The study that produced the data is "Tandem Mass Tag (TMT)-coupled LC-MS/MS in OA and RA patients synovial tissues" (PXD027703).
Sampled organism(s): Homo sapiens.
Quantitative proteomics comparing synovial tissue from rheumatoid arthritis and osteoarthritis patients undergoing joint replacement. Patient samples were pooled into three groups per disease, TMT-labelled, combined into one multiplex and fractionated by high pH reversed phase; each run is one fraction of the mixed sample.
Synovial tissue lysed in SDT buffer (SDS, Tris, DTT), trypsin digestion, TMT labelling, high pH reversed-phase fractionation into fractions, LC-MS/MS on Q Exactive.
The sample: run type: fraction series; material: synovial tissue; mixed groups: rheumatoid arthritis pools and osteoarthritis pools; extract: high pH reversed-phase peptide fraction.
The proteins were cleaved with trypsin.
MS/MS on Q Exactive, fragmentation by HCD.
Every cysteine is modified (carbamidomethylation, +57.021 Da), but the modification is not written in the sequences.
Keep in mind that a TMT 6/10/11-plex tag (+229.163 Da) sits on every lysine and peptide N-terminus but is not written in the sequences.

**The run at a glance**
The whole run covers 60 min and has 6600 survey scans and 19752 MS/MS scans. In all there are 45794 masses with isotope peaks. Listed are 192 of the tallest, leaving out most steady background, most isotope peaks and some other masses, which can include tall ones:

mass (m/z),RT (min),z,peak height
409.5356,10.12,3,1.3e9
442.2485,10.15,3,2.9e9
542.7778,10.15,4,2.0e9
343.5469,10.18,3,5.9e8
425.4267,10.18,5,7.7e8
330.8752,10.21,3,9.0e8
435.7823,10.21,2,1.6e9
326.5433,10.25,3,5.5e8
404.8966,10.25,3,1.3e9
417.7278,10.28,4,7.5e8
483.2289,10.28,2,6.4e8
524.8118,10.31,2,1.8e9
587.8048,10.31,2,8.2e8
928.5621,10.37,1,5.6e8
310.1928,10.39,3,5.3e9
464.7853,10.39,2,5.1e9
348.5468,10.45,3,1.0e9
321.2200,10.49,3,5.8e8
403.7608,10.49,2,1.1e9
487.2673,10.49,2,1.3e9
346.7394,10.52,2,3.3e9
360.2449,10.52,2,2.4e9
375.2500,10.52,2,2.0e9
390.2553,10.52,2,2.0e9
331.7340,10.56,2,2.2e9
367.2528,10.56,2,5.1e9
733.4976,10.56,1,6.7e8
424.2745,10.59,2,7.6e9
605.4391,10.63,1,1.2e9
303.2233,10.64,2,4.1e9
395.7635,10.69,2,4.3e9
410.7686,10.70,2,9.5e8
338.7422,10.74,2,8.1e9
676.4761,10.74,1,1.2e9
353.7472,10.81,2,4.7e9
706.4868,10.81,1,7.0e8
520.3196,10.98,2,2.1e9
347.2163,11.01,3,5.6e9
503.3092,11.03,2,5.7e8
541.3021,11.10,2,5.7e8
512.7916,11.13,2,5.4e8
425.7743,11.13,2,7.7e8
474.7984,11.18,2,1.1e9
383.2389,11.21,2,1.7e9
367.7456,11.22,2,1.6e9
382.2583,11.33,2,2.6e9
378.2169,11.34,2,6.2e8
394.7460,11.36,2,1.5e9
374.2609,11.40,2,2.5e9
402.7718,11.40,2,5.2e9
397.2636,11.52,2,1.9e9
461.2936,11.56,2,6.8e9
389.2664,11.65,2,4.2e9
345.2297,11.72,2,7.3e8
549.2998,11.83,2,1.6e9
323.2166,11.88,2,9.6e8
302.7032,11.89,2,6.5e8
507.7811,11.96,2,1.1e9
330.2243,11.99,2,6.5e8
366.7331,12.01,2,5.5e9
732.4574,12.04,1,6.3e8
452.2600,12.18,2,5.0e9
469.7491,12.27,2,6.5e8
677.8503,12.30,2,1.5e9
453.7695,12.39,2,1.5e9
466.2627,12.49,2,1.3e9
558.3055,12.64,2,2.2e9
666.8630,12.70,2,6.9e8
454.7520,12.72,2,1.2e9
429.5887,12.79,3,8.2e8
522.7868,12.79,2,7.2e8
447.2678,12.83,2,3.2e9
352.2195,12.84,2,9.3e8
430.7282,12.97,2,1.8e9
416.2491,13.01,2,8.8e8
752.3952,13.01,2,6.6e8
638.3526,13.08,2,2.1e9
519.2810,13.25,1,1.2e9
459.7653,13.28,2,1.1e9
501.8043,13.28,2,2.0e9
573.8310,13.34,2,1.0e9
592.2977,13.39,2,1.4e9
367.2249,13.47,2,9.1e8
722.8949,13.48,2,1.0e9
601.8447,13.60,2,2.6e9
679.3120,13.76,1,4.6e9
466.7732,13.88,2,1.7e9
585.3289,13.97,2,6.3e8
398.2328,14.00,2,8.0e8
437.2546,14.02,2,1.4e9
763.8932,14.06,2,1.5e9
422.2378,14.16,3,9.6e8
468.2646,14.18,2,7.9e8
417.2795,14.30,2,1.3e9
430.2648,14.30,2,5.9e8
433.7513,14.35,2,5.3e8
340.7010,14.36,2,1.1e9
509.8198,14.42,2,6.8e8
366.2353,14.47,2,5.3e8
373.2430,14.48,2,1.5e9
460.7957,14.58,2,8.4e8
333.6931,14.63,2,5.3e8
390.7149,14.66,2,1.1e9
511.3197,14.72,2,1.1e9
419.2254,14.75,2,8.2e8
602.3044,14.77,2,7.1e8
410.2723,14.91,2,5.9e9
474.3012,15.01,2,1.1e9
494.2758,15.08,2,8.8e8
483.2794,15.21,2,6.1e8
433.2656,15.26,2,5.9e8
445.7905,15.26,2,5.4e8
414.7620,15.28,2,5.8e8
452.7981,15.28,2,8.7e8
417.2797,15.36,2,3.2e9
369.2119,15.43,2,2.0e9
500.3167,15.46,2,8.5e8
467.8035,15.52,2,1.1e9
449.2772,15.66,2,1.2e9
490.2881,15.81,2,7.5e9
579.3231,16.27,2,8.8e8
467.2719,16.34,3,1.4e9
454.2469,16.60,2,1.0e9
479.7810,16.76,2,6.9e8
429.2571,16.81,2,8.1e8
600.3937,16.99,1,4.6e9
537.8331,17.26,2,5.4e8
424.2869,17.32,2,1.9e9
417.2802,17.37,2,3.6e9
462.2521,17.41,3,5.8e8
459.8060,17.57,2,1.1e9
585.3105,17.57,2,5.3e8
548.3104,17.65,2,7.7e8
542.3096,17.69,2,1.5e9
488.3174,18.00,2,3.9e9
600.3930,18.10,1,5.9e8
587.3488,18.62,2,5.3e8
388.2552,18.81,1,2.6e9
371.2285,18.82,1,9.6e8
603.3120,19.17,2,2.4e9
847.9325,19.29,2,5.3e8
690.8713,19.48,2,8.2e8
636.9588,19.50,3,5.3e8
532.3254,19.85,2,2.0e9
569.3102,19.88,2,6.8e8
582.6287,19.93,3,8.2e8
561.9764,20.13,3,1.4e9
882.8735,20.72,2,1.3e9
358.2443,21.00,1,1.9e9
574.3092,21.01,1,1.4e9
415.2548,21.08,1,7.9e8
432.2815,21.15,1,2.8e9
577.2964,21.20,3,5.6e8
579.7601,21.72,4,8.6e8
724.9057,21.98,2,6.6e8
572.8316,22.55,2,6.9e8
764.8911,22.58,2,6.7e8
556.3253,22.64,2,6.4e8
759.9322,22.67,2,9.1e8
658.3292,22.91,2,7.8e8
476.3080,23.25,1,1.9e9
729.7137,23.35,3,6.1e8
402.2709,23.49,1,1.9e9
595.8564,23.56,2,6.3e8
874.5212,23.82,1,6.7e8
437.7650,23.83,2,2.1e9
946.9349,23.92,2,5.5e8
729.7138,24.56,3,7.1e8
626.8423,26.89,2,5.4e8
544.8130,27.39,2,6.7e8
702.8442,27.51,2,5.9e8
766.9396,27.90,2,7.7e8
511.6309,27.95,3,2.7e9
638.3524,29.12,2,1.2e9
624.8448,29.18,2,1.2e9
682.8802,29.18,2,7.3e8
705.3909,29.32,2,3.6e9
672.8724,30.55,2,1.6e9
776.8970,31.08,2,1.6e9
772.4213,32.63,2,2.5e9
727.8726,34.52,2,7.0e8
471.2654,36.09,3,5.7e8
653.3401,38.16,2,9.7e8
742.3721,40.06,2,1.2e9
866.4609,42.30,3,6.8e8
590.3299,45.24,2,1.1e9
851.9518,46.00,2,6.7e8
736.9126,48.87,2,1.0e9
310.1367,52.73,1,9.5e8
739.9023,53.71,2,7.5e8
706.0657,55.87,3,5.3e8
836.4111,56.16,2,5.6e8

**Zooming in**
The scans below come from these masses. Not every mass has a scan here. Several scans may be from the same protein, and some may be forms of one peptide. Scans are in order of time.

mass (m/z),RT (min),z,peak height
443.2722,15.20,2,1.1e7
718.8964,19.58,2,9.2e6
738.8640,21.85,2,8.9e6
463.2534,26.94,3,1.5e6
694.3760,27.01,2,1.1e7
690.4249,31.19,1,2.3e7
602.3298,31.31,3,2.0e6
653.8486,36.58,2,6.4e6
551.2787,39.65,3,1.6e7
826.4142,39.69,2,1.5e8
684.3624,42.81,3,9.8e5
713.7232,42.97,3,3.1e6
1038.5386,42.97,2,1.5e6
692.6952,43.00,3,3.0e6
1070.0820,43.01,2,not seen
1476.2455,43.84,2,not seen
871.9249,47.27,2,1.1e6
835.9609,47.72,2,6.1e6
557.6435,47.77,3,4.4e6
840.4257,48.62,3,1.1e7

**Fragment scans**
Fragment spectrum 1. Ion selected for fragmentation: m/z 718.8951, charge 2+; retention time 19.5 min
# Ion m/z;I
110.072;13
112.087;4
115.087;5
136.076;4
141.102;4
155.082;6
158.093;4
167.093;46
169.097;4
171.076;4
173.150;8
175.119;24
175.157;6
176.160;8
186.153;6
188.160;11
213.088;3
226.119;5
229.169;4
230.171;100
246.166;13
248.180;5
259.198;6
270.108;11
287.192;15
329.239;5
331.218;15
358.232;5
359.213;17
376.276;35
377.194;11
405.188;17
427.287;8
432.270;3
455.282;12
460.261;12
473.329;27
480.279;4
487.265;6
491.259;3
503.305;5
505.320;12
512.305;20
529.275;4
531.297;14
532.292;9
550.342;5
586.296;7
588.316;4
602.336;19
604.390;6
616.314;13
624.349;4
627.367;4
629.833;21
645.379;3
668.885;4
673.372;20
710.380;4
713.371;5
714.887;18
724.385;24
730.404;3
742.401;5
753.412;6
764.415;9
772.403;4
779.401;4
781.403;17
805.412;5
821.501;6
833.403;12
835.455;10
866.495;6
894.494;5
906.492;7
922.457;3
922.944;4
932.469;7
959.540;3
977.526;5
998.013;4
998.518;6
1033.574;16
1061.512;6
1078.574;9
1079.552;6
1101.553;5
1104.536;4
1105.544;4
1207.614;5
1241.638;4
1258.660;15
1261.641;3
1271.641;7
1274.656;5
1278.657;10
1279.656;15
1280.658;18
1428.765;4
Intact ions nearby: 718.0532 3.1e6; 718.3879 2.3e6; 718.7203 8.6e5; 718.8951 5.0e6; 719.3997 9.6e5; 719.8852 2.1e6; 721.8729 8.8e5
Sequence: ETAAACVEK
Estimated confidence: secure, 99%
Alternative assignments: nothing close
From: Translin (TSN, Q15631)
Peaks accounted for:
whole tag: 230.171
y(1): 376.276
b(5): 673.372
b(4): 602.336
b(1): 359.213
a(1): 331.218
b(3): 531.297
b(2): 460.261
y(2): 505.320
b(6): 833.403
y(5): 835.455
y(4): 764.415
y(8): 1078.574
y(6): 906.492
b(7): 932.469
y(3): 604.390
b(8): 1061.512
a(6): 805.412
y(7): 977.526
a(3): 503.305
precursor-NH3++: 710.380
a(5): 645.379
a(2): 432.270

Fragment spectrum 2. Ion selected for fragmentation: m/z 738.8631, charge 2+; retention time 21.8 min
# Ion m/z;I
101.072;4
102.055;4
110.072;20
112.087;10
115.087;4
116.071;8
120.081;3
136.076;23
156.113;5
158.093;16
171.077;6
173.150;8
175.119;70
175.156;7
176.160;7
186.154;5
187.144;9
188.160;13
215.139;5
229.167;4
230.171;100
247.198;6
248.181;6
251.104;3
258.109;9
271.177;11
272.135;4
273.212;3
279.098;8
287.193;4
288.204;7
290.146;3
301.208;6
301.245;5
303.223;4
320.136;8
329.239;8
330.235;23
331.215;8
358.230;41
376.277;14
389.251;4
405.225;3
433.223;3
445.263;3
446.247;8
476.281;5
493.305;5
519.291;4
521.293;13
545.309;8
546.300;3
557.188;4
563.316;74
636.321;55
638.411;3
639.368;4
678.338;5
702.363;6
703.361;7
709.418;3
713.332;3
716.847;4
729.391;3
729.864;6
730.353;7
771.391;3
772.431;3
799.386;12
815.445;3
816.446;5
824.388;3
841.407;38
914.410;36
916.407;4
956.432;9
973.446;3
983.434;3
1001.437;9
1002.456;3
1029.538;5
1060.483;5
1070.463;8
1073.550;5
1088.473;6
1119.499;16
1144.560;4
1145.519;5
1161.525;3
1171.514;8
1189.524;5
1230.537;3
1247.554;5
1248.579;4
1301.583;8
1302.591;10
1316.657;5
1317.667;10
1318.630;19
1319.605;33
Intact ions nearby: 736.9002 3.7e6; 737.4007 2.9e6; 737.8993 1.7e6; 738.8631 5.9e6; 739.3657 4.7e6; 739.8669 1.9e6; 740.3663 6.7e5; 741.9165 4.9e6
Sequence: QYDYDSSTIR
Estimated confidence: secure, 99%
Alternative assignments: nothing close
From: Protein Niban 1 (NIBAN1, Q9BZQ8)
Peaks accounted for:
whole tag: 230.171
y(5): 563.316
y(1): 175.119
b(3): 636.321
b(1): 358.230
y(7): 841.407
b(5): 914.410
a(1): 330.235
Y immonium: 136.076
y(1)-NH3: 158.093
y(9): 1119.499
b(2): 521.293
b(4): 799.386
y(2)-NH3: 271.177
R-NH3 immonium: 112.087
b(6): 1001.437
y(8): 956.432
internal-TI-CO: 187.144
b(8)-H2O: 1171.514
b(7)-H2O: 1070.463
internal-YD: 279.098
y(5)-H2O: 545.309
y(2): 288.204
precursor-NH3++: 730.353
b(7): 1088.473
precursor-H2O++: 729.864
y(6): 678.338
b(8): 1189.524
internal-TI: 215.139
y(4): 476.281
a(7): 1060.483
y(3): 389.251
Q immonium: 101.072
internal-YDYD: 557.188
a(6): 973.446
a(4): 771.391
internal-YD-CO: 251.104
a(8): 1161.525
y(7)-NH3: 824.388
b(6)-H2O: 983.434

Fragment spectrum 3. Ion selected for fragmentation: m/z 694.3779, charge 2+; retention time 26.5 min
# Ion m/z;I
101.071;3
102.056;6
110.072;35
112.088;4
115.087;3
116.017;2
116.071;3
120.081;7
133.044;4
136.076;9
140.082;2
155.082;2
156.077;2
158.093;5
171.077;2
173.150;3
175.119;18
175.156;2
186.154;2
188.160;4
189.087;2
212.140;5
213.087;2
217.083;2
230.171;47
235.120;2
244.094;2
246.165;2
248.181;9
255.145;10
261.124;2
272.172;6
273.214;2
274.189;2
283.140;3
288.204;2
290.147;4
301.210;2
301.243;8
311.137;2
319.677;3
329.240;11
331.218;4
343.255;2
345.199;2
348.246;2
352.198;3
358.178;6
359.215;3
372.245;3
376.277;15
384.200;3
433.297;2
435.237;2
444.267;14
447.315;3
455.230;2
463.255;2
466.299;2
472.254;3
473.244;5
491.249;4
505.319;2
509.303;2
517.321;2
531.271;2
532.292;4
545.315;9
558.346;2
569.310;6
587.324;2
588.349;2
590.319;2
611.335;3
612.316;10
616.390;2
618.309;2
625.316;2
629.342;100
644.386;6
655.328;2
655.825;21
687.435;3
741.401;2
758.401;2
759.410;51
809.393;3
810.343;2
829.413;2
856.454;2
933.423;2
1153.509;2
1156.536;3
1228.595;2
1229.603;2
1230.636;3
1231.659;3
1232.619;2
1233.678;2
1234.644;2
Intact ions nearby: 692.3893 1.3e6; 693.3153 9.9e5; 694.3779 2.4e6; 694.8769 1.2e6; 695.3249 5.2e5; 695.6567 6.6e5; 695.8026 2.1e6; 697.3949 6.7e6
Sequence: VDTVDPPYPR
Estimated confidence: secure, 99%
Alternative assignments: nothing close
From: Vitronectin (VTN, P04004)
Peaks accounted for:
y(5): 629.342
b(5): 759.410
whole tag: 230.171
y(1): 175.119
b(2): 444.267
b(1): 329.240
y(5)-NH3: 612.316
y(2)-NH3: 255.145
b(3): 545.315
Y immonium: 136.076
a(1): 301.243
internal-PPY: 358.178
b(4): 644.386
y(2): 272.172
y(1)-NH3: 158.093
y(4): 532.292
R-NH3 immonium: 112.088
internal-PY: 261.124
internal-DT-CO: 189.087
internal-PPYP: 455.230
a(3): 517.321
a(4): 616.390
b(5)-H2O: 741.401
internal-DT: 217.083
y(3): 435.237
internal-DP: 213.087

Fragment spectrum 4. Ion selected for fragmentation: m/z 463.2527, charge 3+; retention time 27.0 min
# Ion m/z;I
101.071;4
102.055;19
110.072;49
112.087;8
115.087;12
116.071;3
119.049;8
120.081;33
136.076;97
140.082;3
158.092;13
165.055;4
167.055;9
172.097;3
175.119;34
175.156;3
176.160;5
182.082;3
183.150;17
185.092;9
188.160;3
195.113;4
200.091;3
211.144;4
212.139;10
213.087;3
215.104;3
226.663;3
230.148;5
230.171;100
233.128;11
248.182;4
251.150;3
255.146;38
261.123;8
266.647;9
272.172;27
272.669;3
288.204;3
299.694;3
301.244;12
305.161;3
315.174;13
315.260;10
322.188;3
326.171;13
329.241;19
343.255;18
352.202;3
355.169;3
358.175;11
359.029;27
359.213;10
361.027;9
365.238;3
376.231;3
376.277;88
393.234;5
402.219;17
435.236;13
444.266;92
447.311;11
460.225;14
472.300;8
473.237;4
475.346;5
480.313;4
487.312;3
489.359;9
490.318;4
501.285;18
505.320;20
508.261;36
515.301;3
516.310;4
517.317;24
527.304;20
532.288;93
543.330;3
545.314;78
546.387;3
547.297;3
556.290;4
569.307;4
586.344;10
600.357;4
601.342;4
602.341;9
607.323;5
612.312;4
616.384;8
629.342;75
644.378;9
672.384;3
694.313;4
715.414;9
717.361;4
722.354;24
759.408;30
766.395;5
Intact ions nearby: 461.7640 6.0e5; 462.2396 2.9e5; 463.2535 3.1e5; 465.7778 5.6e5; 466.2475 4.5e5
Same neutral mass as scan 3, at another charge and at about the same time. The peaks in common include that scan's b(3), b(4), b(5), y(1), y(2), y(3), y(4) and y(5).
Sequence: VDTVDPPYPR
Estimated confidence: secure, 99%
Alternative assignments: nothing close
From: Vitronectin (VTN, P04004)
Peaks accounted for:
whole tag: 230.171
Y immonium: 136.076
y(4): 532.288
b(2): 444.266
b(3): 545.314
y(5): 629.342
y(2)-NH3: 255.146
y(1): 175.119
b(5): 759.408
y(2): 272.172
a(3): 517.317
b(3)-H2O: 527.304
b(1): 329.241
y(3): 435.236
y(5)++: 315.174
y(1)-NH3: 158.092
a(1): 301.244
internal-PPY: 358.175
internal-PY-CO: 233.128
internal-DP-CO: 185.092
b(4): 644.378
y(4)++: 266.647
a(4): 616.384
internal-PY: 261.123
R-NH3 immonium: 112.087
y(5)-NH3: 612.312
internal-PP: 195.113
internal-DP: 213.087
internal-VD: 215.104

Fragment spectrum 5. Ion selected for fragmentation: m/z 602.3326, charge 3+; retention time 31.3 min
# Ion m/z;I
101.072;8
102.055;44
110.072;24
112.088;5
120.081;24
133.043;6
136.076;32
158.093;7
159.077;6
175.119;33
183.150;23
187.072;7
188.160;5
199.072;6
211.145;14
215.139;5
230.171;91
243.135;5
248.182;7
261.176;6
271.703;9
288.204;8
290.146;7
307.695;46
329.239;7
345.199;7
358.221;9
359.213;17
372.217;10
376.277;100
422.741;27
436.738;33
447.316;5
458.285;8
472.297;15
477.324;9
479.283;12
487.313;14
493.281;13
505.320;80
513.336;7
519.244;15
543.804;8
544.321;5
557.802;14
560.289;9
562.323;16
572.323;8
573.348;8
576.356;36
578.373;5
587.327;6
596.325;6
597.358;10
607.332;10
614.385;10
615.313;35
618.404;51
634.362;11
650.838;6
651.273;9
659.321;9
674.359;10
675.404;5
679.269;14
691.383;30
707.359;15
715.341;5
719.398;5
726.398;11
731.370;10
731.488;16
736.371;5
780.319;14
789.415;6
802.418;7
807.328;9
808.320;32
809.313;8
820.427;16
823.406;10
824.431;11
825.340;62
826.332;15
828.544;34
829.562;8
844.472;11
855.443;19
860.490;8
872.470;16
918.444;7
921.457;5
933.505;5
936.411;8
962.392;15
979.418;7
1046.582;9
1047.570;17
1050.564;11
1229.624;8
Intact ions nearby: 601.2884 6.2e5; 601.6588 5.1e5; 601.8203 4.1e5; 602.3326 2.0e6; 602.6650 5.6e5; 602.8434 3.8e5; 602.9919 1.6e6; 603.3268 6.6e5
Sequence: RLDEELEDAEK
Estimated confidence: probable, 90%
Alternative assignments: nothing close
From: 26S proteasome non-ATPase regulatory subunit 6 (PSMD6, Q15008)
Peaks accounted for:
y(1): 376.277
whole tag: 230.171
y(2): 505.320
b(3)++: 307.695
E immonium: 102.055
y(3): 576.356
b(8)++: 615.313
b(5)++: 436.738
y(4): 691.383
b(5)-NH3: 855.443
b(5): 872.470
y(5): 820.427
y(2)-H2O: 487.313
b(7)++: 557.802
b(6)++: 493.281
b(4)-NH3: 726.398
a(5): 844.472
b(3)-NH3: 597.358
b(4)++: 372.217
y(4)-NH3: 674.359
b(3): 614.385
b(8): 1229.624
y(5)-H2O: 802.418
precursor-H2O+++: 596.325
b(9)++: 650.838
R-NH3 immonium: 112.088
y(6): 933.505

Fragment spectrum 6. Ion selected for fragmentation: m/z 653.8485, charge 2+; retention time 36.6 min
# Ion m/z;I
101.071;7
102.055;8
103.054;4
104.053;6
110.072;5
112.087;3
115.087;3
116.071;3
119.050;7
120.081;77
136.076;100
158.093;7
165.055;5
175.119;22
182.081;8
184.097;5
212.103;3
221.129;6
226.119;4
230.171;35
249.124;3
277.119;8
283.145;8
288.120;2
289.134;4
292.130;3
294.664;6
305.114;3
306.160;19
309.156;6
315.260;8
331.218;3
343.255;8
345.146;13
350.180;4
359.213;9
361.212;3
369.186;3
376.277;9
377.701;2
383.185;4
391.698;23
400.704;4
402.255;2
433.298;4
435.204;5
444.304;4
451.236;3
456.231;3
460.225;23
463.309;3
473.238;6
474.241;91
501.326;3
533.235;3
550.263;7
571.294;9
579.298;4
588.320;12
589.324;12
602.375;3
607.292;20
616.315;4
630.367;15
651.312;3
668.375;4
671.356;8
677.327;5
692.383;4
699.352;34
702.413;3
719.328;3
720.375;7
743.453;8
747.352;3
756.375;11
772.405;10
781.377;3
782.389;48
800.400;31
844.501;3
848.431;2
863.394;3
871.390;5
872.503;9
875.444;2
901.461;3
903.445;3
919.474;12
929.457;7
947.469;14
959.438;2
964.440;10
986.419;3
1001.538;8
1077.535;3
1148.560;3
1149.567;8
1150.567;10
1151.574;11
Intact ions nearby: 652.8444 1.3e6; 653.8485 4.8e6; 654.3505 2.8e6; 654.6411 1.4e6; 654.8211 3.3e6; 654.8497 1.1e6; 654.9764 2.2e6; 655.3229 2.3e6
Sequence: ITGELEEMR
Estimated confidence: probable, 90%
Alternative assignments: nothing close
From: Nesprin-3 (SYNE3, Q6ZMZ3)
Peaks accounted for:
whole tag: 230.171
y(1): 175.119
y(2): 306.160
b(4): 630.367
y(8): 964.440
b(6): 872.503
E immonium: 102.055
a(1): 315.260
b(5): 743.453
b(7): 1001.538
b(1): 343.255
y(1)-NH3: 158.093
M immonium: 104.053
y(3): 435.204
y(5): 677.327
y(2)-NH3: 289.134
b(2): 444.304
R-NH3 immonium: 112.087
a(4): 602.375
y(7): 863.394
b(3): 501.326
a(6): 844.501

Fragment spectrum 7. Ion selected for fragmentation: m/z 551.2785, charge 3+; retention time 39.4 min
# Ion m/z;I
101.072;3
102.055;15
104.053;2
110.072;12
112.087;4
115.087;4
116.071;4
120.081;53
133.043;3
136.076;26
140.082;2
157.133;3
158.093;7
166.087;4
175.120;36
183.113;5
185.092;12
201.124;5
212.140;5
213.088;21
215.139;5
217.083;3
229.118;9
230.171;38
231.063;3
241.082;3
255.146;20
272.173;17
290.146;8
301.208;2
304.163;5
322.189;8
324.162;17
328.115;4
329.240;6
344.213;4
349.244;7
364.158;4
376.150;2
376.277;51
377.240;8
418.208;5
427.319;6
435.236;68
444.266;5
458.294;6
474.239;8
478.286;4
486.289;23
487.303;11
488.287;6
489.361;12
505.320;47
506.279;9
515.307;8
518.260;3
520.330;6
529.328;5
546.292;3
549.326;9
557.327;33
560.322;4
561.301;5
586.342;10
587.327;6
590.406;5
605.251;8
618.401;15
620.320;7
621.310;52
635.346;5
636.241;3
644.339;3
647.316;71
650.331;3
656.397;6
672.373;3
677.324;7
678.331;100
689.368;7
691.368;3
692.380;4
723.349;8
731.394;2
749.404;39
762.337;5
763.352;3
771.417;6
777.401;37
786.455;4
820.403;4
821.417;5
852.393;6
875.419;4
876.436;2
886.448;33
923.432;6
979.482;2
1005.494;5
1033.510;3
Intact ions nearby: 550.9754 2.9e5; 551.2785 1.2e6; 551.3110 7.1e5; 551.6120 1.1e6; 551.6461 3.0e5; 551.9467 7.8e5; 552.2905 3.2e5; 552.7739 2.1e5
Sequence: FEDGVLDPDYPR
Estimated confidence: secure, 99%
Alternative assignments: nothing close
From: Vitronectin (VTN, P04004)
Peaks accounted for:
b(4): 678.331
y(5): 647.316
y(3): 435.236
F immonium: 120.081
b(3): 621.310
a(5): 749.404
whole tag: 230.171
b(5): 777.401
y(1): 175.120
Y immonium: 136.076
internal-DP: 213.088
y(2)-NH3: 255.146
y(2): 272.173
y(5)++: 324.162
E immonium: 102.055
internal-DP-CO: 185.092
internal-LD: 229.118
b(2): 506.279
b(1): 377.240
a(1): 349.244
y(1)-NH3: 158.093
internal-LD-CO: 201.124
y(6): 762.337
y(3)-NH3: 418.208
a(2): 478.286
internal-DPD: 328.115
R-NH3 immonium: 112.087
internal-PDY: 376.150

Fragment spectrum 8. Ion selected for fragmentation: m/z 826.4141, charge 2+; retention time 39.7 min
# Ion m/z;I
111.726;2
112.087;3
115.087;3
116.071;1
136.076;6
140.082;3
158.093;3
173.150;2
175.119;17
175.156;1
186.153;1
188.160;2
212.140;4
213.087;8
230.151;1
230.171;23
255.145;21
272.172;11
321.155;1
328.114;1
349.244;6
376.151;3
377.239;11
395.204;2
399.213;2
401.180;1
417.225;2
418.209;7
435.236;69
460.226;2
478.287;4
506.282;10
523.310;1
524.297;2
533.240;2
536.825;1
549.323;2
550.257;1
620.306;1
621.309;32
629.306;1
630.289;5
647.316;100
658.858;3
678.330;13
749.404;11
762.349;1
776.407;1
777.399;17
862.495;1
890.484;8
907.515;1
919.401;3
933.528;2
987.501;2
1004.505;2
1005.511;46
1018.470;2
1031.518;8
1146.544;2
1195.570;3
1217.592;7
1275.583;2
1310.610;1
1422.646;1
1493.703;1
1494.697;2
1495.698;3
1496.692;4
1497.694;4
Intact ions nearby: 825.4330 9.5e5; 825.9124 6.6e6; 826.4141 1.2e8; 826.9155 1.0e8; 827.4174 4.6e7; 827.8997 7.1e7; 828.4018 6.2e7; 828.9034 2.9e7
Same neutral mass as scan 7, at another charge and at about the same time. Shared peaks include scan 7's b(3), b(4), b(5), y(1), y(2), y(3), y(5) and y(6).
Sequence: FEDGVLDPDYPR
Estimated confidence: secure, 99%
Alternative assignments: nothing close
From: Vitronectin (VTN, P04004)
Peaks accounted for:
y(5): 647.316
y(3): 435.236
b(7): 1005.511
b(3): 621.309
whole tag: 230.171
y(2)-NH3: 255.145
y(1): 175.119
b(5): 777.399
b(4): 678.330
b(1): 377.239
a(5): 749.404
y(2): 272.172
b(2): 506.282
internal-DP: 213.087
b(6): 890.484
y(9): 1031.518
b(9): 1217.592
y(3)-NH3: 418.209
Y immonium: 136.076
a(1): 349.244
y(5)-NH3: 630.289
a(2): 478.287
internal-PDY: 376.151
y(1)-NH3: 158.093
R-NH3 immonium: 112.087
y(3)-H2O: 417.225
y(10): 1146.544
b(7)-H2O: 987.501
y(4)-NH3: 533.240
y(11): 1275.583
internal-DPD: 328.114
y(6): 762.349
y(5)-H2O: 629.306
y(4): 550.257

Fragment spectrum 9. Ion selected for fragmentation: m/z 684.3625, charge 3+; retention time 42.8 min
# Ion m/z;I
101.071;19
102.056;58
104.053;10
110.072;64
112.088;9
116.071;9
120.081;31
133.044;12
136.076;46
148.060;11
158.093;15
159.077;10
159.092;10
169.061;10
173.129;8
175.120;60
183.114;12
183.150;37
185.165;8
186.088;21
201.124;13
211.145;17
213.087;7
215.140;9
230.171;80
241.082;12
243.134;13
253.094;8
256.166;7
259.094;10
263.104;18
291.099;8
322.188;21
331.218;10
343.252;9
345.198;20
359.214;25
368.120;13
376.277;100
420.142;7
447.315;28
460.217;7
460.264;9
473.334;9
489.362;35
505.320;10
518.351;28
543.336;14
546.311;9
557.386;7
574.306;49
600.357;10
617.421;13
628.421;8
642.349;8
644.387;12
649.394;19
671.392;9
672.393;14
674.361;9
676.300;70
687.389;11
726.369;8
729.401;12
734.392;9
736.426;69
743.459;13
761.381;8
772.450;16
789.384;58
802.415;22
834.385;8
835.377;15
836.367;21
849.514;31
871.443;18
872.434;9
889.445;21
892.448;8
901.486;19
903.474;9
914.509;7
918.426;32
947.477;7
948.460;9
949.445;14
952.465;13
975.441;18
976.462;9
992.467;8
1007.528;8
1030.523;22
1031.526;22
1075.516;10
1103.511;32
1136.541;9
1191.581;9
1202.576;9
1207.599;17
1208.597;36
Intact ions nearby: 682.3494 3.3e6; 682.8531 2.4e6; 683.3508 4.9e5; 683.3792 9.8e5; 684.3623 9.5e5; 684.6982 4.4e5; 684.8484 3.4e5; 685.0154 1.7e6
Sequence: DDSELEGQVISCLK
Estimated confidence: secure, 99%
Alternative assignments: nothing close
From: Golgi apparatus protein 1 (GLG1, Q92896)
Peaks accounted for:
y(1): 376.277
whole tag: 230.171
b(4): 676.300
y(4): 736.426
b(5): 789.384
E immonium: 102.056
y(2): 489.362
b(8): 1103.511
b(6): 918.426
y(5): 849.514
b(1): 345.198
y(3): 649.394
Q immonium: 101.071
b(7): 975.441
C(cam) immonium: 133.044
a(8): 1075.516
b(9): 1202.576

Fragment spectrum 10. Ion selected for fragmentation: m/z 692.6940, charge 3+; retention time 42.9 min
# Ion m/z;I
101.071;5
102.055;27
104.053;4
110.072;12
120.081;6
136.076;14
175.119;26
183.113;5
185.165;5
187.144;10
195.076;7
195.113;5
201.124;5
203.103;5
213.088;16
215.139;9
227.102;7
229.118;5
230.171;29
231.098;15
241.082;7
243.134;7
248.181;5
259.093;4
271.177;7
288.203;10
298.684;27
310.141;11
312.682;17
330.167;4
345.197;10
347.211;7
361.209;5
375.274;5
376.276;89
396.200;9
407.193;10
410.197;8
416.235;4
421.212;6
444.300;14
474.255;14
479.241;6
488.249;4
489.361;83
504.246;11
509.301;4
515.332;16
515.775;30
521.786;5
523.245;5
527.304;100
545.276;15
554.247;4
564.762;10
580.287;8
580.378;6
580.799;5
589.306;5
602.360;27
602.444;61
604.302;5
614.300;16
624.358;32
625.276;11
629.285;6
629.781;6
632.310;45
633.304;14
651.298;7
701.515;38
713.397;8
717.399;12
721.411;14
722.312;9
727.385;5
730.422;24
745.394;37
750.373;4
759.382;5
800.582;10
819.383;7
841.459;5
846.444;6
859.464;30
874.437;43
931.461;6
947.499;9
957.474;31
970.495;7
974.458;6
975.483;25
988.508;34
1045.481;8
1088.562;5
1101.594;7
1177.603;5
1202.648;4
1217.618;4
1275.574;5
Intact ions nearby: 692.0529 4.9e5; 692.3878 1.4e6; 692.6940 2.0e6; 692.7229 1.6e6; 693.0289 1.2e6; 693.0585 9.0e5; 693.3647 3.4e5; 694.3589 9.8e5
Sequence: GEESLETLEEQSAGVIR
Estimated confidence: secure, 99%
Alternative assignments: nothing close
From: Nesprin-3 (SYNE3, Q6ZMZ3)
Peaks accounted for:
b(4): 632.310
b(6): 874.437
b(5): 745.394
y(9): 988.508
b(7)-H2O: 957.474
y(8): 859.464
whole tag: 230.171
E immonium: 102.055
y(6): 602.360
y(1): 175.119
b(7): 975.483
y(7): 730.422
y(5): 515.332
b(4)-H2O: 614.300
b(3): 545.276
a(5): 717.399
y(2): 288.203
y(7)-NH3: 713.397
y(9)-H2O: 970.495
y(10): 1101.594
y(2)-NH3: 271.177
a(6): 846.444
b(5)-H2O: 727.385
y(8)-H2O: 841.459
Q immonium: 101.071
b(8): 1088.562
b(9): 1217.618
internal-ESL: 330.167
y(11): 1202.648
b(2): 416.235

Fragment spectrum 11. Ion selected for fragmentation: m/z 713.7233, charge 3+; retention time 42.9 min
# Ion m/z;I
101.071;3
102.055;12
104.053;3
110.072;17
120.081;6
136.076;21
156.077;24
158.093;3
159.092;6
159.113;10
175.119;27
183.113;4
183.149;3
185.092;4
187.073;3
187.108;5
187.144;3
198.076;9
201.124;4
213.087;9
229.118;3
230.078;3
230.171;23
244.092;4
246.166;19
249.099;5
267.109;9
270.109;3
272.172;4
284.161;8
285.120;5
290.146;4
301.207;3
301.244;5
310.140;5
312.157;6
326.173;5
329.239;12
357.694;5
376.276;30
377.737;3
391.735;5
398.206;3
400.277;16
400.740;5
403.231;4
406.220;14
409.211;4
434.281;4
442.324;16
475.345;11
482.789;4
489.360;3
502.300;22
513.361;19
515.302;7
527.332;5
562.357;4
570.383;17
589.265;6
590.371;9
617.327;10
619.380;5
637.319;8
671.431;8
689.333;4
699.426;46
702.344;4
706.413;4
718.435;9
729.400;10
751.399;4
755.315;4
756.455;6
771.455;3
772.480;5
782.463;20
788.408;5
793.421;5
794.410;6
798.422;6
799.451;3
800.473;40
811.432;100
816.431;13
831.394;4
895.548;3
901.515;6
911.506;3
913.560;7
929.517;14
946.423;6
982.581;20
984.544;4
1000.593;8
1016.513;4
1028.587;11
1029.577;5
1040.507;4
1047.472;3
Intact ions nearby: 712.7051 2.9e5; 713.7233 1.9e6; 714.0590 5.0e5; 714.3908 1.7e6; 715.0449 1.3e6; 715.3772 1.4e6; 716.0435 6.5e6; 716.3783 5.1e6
Sequence: VLAGETLSVNDPPDVLDR
Estimated confidence: secure, 99%
Alternative assignments: nothing close
From: Interleukin enhancer-binding factor 3 (ILF3, Q12906)
Peaks accounted for:
y(7): 811.432
b(5): 699.426
b(6): 800.473
y(1): 175.119
whole tag: 230.171
y(4): 502.300
b(8)-H2O: 982.581
b(6)-H2O: 782.463
b(3): 513.361
b(4): 570.383
b(2): 442.324
y(7)++: 406.220
E immonium: 102.055
b(1): 329.239
y(5): 617.327
internal-SV-CO: 159.113
internal-DP: 213.087
internal-PPDVLD: 637.319
b(8): 1000.593
a(5): 671.431
b(7): 913.560
y(7)-NH3: 794.410
internal-PDV: 312.157
internal-SV: 187.108
y(7)-H2O: 793.421
y(6)++: 357.694
internal-DPP: 310.140
a(6): 772.480
a(1): 301.244
y(9): 1040.507
y(3): 403.231
internal-LS-H2O: 183.113
internal-LS: 201.124
internal-PPDV: 409.211
y(2): 290.146
internal-DP-CO: 185.092
y(1)-NH3: 158.093
internal-GE: 187.073
b(7)-H2O: 895.548
internal-LD: 229.118
internal-ND: 230.078

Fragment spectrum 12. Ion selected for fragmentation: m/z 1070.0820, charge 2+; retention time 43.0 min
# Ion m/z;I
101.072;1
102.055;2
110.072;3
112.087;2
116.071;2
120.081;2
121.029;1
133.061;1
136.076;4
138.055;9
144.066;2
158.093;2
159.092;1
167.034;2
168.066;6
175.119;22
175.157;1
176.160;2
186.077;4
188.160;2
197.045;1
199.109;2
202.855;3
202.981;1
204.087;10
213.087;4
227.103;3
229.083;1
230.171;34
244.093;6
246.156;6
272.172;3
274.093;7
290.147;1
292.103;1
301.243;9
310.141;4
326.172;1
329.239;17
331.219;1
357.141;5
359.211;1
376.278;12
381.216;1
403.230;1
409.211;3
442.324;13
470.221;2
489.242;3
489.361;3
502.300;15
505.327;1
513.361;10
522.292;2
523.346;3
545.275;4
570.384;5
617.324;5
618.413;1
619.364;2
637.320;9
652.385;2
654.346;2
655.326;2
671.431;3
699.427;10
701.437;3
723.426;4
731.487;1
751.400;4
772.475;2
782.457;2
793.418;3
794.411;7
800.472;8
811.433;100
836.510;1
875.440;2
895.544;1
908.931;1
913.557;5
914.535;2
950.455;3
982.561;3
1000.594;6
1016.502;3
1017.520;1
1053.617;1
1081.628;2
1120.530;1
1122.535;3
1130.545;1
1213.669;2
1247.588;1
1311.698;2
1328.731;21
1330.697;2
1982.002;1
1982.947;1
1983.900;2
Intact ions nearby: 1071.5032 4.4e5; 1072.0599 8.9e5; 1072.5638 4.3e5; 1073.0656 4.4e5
The same neutral mass as scan 11, in a different charge state and at about the same time. Recurring here: that scan's b(7), b(8), y(1), y(2), y(3), y(4), y(5) and y(7).
Sequence: VLAGETLSVNDPPDVLDR
Estimated confidence: secure, 99%
Alternative assignments: nothing close
From: Interleukin enhancer-binding factor 3 (ILF3, Q12906)
Peaks accounted for:
y(7): 811.433
whole tag: 230.171
y(1): 175.119
b(11): 1328.731
b(1): 329.239
y(4): 502.300
b(2): 442.324
b(3): 513.361
b(5): 699.427
a(1): 301.243
internal-PPDVLD: 637.320
b(6): 800.472
y(7)-NH3: 794.411
b(8): 1000.594
b(4): 570.384
b(7): 913.557
y(5): 617.324
internal-DPP: 310.141
internal-DP: 213.087
y(7)-H2O: 793.418
a(5): 671.431
internal-PPDV: 409.211
y(10)-NH3: 1122.535
E immonium: 102.055
y(1)-NH3: 158.093
internal-PPDVL: 522.292
b(6)-H2O: 782.457
R-NH3 immonium: 112.087
b(11)-NH3: 1311.698
a(6): 772.475
y(2): 290.147
y(3): 403.230
b(7)-H2O: 895.544

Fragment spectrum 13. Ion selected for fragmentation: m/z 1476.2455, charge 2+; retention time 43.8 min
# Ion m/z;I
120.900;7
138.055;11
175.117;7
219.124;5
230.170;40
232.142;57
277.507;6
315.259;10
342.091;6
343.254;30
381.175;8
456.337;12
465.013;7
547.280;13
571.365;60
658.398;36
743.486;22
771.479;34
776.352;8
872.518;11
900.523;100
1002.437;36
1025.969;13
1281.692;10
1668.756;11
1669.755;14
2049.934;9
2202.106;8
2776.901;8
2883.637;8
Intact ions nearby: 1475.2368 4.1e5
Sequence: LLDSLEPPGEPGPSTNIPENDTVDGR with an M+3 precursor
Estimated confidence: uncertain, 45%
Alternative assignments: LLDSLEPPGEPGPSTN(deam)IPENDTVDGR with an M+2 precursor - uncertain, 40%
Deamidation and a 13C precursor both add about 1 Da.
From: Protein TFG (TFG, Q92734)
Peaks accounted for (first sequence):
b(6): 900.523
b(3): 571.365
y(2): 232.142
whole tag: 230.170
b(4): 658.398
y(9): 1002.437
b(5): 771.479
b(1): 343.254
a(5): 743.486
y(5): 547.280
b(2): 456.337
a(1): 315.259
internal-EPPG: 381.175
y(7): 776.352
y(1): 175.117

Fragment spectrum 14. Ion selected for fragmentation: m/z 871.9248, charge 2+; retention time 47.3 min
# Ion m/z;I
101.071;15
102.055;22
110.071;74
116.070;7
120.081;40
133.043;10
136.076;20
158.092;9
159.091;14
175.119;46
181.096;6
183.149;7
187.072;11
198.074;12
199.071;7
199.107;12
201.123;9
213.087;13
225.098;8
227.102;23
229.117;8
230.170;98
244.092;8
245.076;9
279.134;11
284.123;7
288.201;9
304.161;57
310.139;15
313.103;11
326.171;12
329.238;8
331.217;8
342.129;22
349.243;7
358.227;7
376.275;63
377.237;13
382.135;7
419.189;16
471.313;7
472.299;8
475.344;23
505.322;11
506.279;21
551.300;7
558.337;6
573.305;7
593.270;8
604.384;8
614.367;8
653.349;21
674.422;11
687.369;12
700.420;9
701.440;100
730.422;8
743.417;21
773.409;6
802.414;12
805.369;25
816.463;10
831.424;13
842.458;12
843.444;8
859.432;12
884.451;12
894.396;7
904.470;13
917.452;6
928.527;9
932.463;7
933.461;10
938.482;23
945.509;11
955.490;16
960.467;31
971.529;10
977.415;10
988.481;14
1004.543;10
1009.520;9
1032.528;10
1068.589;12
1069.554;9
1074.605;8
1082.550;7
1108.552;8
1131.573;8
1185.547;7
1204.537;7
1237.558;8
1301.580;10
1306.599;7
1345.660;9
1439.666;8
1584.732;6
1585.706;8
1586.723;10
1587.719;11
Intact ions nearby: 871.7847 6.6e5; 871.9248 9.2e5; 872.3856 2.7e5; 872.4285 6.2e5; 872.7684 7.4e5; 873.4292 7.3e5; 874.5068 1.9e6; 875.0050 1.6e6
Sequence: FEFIGDAVTDDER
Estimated confidence: secure, 99%
Alternative assignments: nothing close
From: Rho GTPase-activating protein 10 (ARHGAP10, A1A4S6)
Peaks accounted for:
whole tag: 230.170
y(2): 304.161
y(1): 175.119
F immonium: 120.081
y(7): 805.369
b(6): 938.482
E immonium: 102.055
b(3): 653.349
b(2): 506.279
y(3): 419.189
b(1): 377.237
y(9): 977.415
b(7): 1009.520
y(1)-NH3: 158.092
b(11): 1439.666
y(11): 1237.558
internal-GDA: 244.092
a(1): 349.243

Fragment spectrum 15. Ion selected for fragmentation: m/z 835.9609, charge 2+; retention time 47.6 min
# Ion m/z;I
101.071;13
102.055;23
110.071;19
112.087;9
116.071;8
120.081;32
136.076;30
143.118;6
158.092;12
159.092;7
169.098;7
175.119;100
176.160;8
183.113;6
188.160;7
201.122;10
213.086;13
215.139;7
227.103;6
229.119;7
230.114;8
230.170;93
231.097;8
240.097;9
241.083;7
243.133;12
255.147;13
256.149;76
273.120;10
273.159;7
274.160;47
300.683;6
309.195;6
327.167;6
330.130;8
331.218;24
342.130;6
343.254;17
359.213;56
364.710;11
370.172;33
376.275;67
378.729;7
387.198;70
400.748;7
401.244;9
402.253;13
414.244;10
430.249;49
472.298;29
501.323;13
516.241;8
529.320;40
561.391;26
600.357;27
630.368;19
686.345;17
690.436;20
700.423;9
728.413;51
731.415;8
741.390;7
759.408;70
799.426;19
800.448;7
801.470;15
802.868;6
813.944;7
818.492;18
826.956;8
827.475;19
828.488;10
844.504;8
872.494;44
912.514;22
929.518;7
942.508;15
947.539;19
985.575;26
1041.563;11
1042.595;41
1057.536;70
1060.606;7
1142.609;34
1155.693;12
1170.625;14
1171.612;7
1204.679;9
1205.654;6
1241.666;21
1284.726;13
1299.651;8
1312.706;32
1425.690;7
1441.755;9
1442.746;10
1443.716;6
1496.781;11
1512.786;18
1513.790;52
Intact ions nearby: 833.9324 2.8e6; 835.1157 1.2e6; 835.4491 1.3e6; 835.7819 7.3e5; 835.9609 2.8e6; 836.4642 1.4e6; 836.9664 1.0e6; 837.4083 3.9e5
Sequence: EAVTEILGIEPDR
Estimated confidence: secure, 99%
Alternative assignments: nothing close
From: Translin (TSN, Q15631)
Peaks accounted for:
y(1): 175.119
whole tag: 230.170
y(3): 387.198
b(5): 759.408
b(1): 359.213
b(2): 430.249
b(6): 872.494
b(8): 1042.595
b(3): 529.320
y(10): 1142.609
y(3)-NH3: 370.172
y(12): 1312.706
b(7): 985.575
a(1): 331.218
E immonium: 102.055
y(8): 912.514
y(11): 1241.666
b(4): 630.368
y(7): 799.426
y(6): 686.345
b(10): 1284.726
a(3): 501.323
internal-PD: 213.086
a(2): 402.253
y(1)-NH3: 158.092
b(9): 1155.693
internal-EI: 243.133
y(9): 1041.563
internal-VT: 201.122
y(2)-NH3: 273.120
R-NH3 immonium: 112.087
a(5): 731.415
y(4): 516.241
precursor-H2O++: 826.956
internal-TE: 231.097
internal-EI-CO: 215.139
b(5)-H2O: 741.390
internal-VT-H2O: 183.113
internal-EPD: 342.130
internal-EP: 227.103

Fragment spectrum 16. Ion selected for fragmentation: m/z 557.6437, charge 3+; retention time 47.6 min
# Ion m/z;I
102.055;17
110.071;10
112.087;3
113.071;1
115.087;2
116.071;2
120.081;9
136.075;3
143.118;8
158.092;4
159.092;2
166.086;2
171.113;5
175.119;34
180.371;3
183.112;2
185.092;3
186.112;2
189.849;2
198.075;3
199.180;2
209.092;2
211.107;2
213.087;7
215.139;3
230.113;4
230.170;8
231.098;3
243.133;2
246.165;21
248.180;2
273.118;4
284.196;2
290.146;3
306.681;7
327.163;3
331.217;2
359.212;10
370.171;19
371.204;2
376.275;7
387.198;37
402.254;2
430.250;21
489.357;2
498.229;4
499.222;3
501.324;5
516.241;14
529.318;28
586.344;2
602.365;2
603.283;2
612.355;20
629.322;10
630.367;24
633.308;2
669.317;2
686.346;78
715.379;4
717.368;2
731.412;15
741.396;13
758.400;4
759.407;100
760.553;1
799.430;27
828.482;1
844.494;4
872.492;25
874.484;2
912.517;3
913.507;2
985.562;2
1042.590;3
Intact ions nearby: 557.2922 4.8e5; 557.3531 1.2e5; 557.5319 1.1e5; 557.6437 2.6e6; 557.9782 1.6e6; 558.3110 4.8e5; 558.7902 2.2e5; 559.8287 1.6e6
The same neutral mass as scan 15, at another charge and at about the same time. Recurring here: that scan's b(6), b(8), y(1), y(3), y(4), y(6), y(7) and y(8).
Sequence: EAVTEILGIEPDR
Estimated confidence: secure, 99%
Alternative assignments: nothing close
From: Translin (TSN, Q15631)
Peaks accounted for:
b(5): 759.407
y(6): 686.346
y(3): 387.198
y(1): 175.119
b(3): 529.318
y(7): 799.430
b(6): 872.492
b(4): 630.367
b(2): 430.250
b(4)-H2O: 612.355
y(3)-NH3: 370.171
E immonium: 102.055
a(5): 731.412
y(4): 516.241
b(5)-H2O: 741.396
b(1): 359.212
y(5): 629.322
internal-AV-CO: 143.118
whole tag: 230.170
internal-PD: 213.087
internal-AV: 171.113
a(3): 501.324
y(2)-NH3: 273.118
a(6): 844.494
y(4)-H2O: 498.229
y(1)-NH3: 158.092
b(8): 1042.590
internal-EI-CO: 215.139
R-NH3 immonium: 112.087
internal-TE: 231.098
y(8): 912.517
internal-PD-CO: 185.092
y(2): 290.146
a(2): 402.254
internal-EI: 243.133
a(1): 331.217
y(6)-NH3: 669.317
internal-ILG: 284.196

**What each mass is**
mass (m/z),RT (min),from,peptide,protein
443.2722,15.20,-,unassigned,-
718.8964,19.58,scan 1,ETAAACVEK,TSN
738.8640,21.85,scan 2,QYDYDSSTIR,NIBAN1
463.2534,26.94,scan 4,VDTVDPPYPR,VTN
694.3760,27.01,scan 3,VDTVDPPYPR,VTN
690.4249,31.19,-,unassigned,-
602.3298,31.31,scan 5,RLDEELEDAEK,PSMD6
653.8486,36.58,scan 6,ITGELEEMR,SYNE3
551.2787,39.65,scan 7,FEDGVLDPDYPR,VTN
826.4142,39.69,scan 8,FEDGVLDPDYPR,VTN
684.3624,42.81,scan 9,DDSELEGQVISCLK,GLG1
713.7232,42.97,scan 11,VLAGETLSVNDPPDVLDR,ILF3
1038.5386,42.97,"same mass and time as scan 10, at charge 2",GEESLETLEEQSAGVIR,SYNE3
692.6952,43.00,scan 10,GEESLETLEEQSAGVIR,SYNE3
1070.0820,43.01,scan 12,VLAGETLSVNDPPDVLDR,ILF3
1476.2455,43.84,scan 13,LLDSLEPPGEPGPSTNIPENDTVDGR with an M+3 precursor (uncertain),TFG
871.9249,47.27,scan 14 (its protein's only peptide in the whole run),FEFIGDAVTDDER,ARHGAP10 (rests on one peptide)
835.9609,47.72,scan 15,EAVTEILGIEPDR,TSN
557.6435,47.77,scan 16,EAVTEILGIEPDR,TSN
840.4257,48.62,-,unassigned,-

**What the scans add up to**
- Scans 1, 15 and 16: 2 peptides of Translin (TSN, Q15631). These scans cover residues 117-129 and 220-228 of its 228 residues.
- Scans 3, 4, 7 and 8: 2 peptides of Vitronectin (VTN, P04004). These scans cover residues 230-241 and 454-463 of its 478 residues.
- Scans 6 and 10: 2 peptides of Nesprin-3 (SYNE3, Q6ZMZ3). These scans cover residues 272-288 and 298-306 of its 975 residues.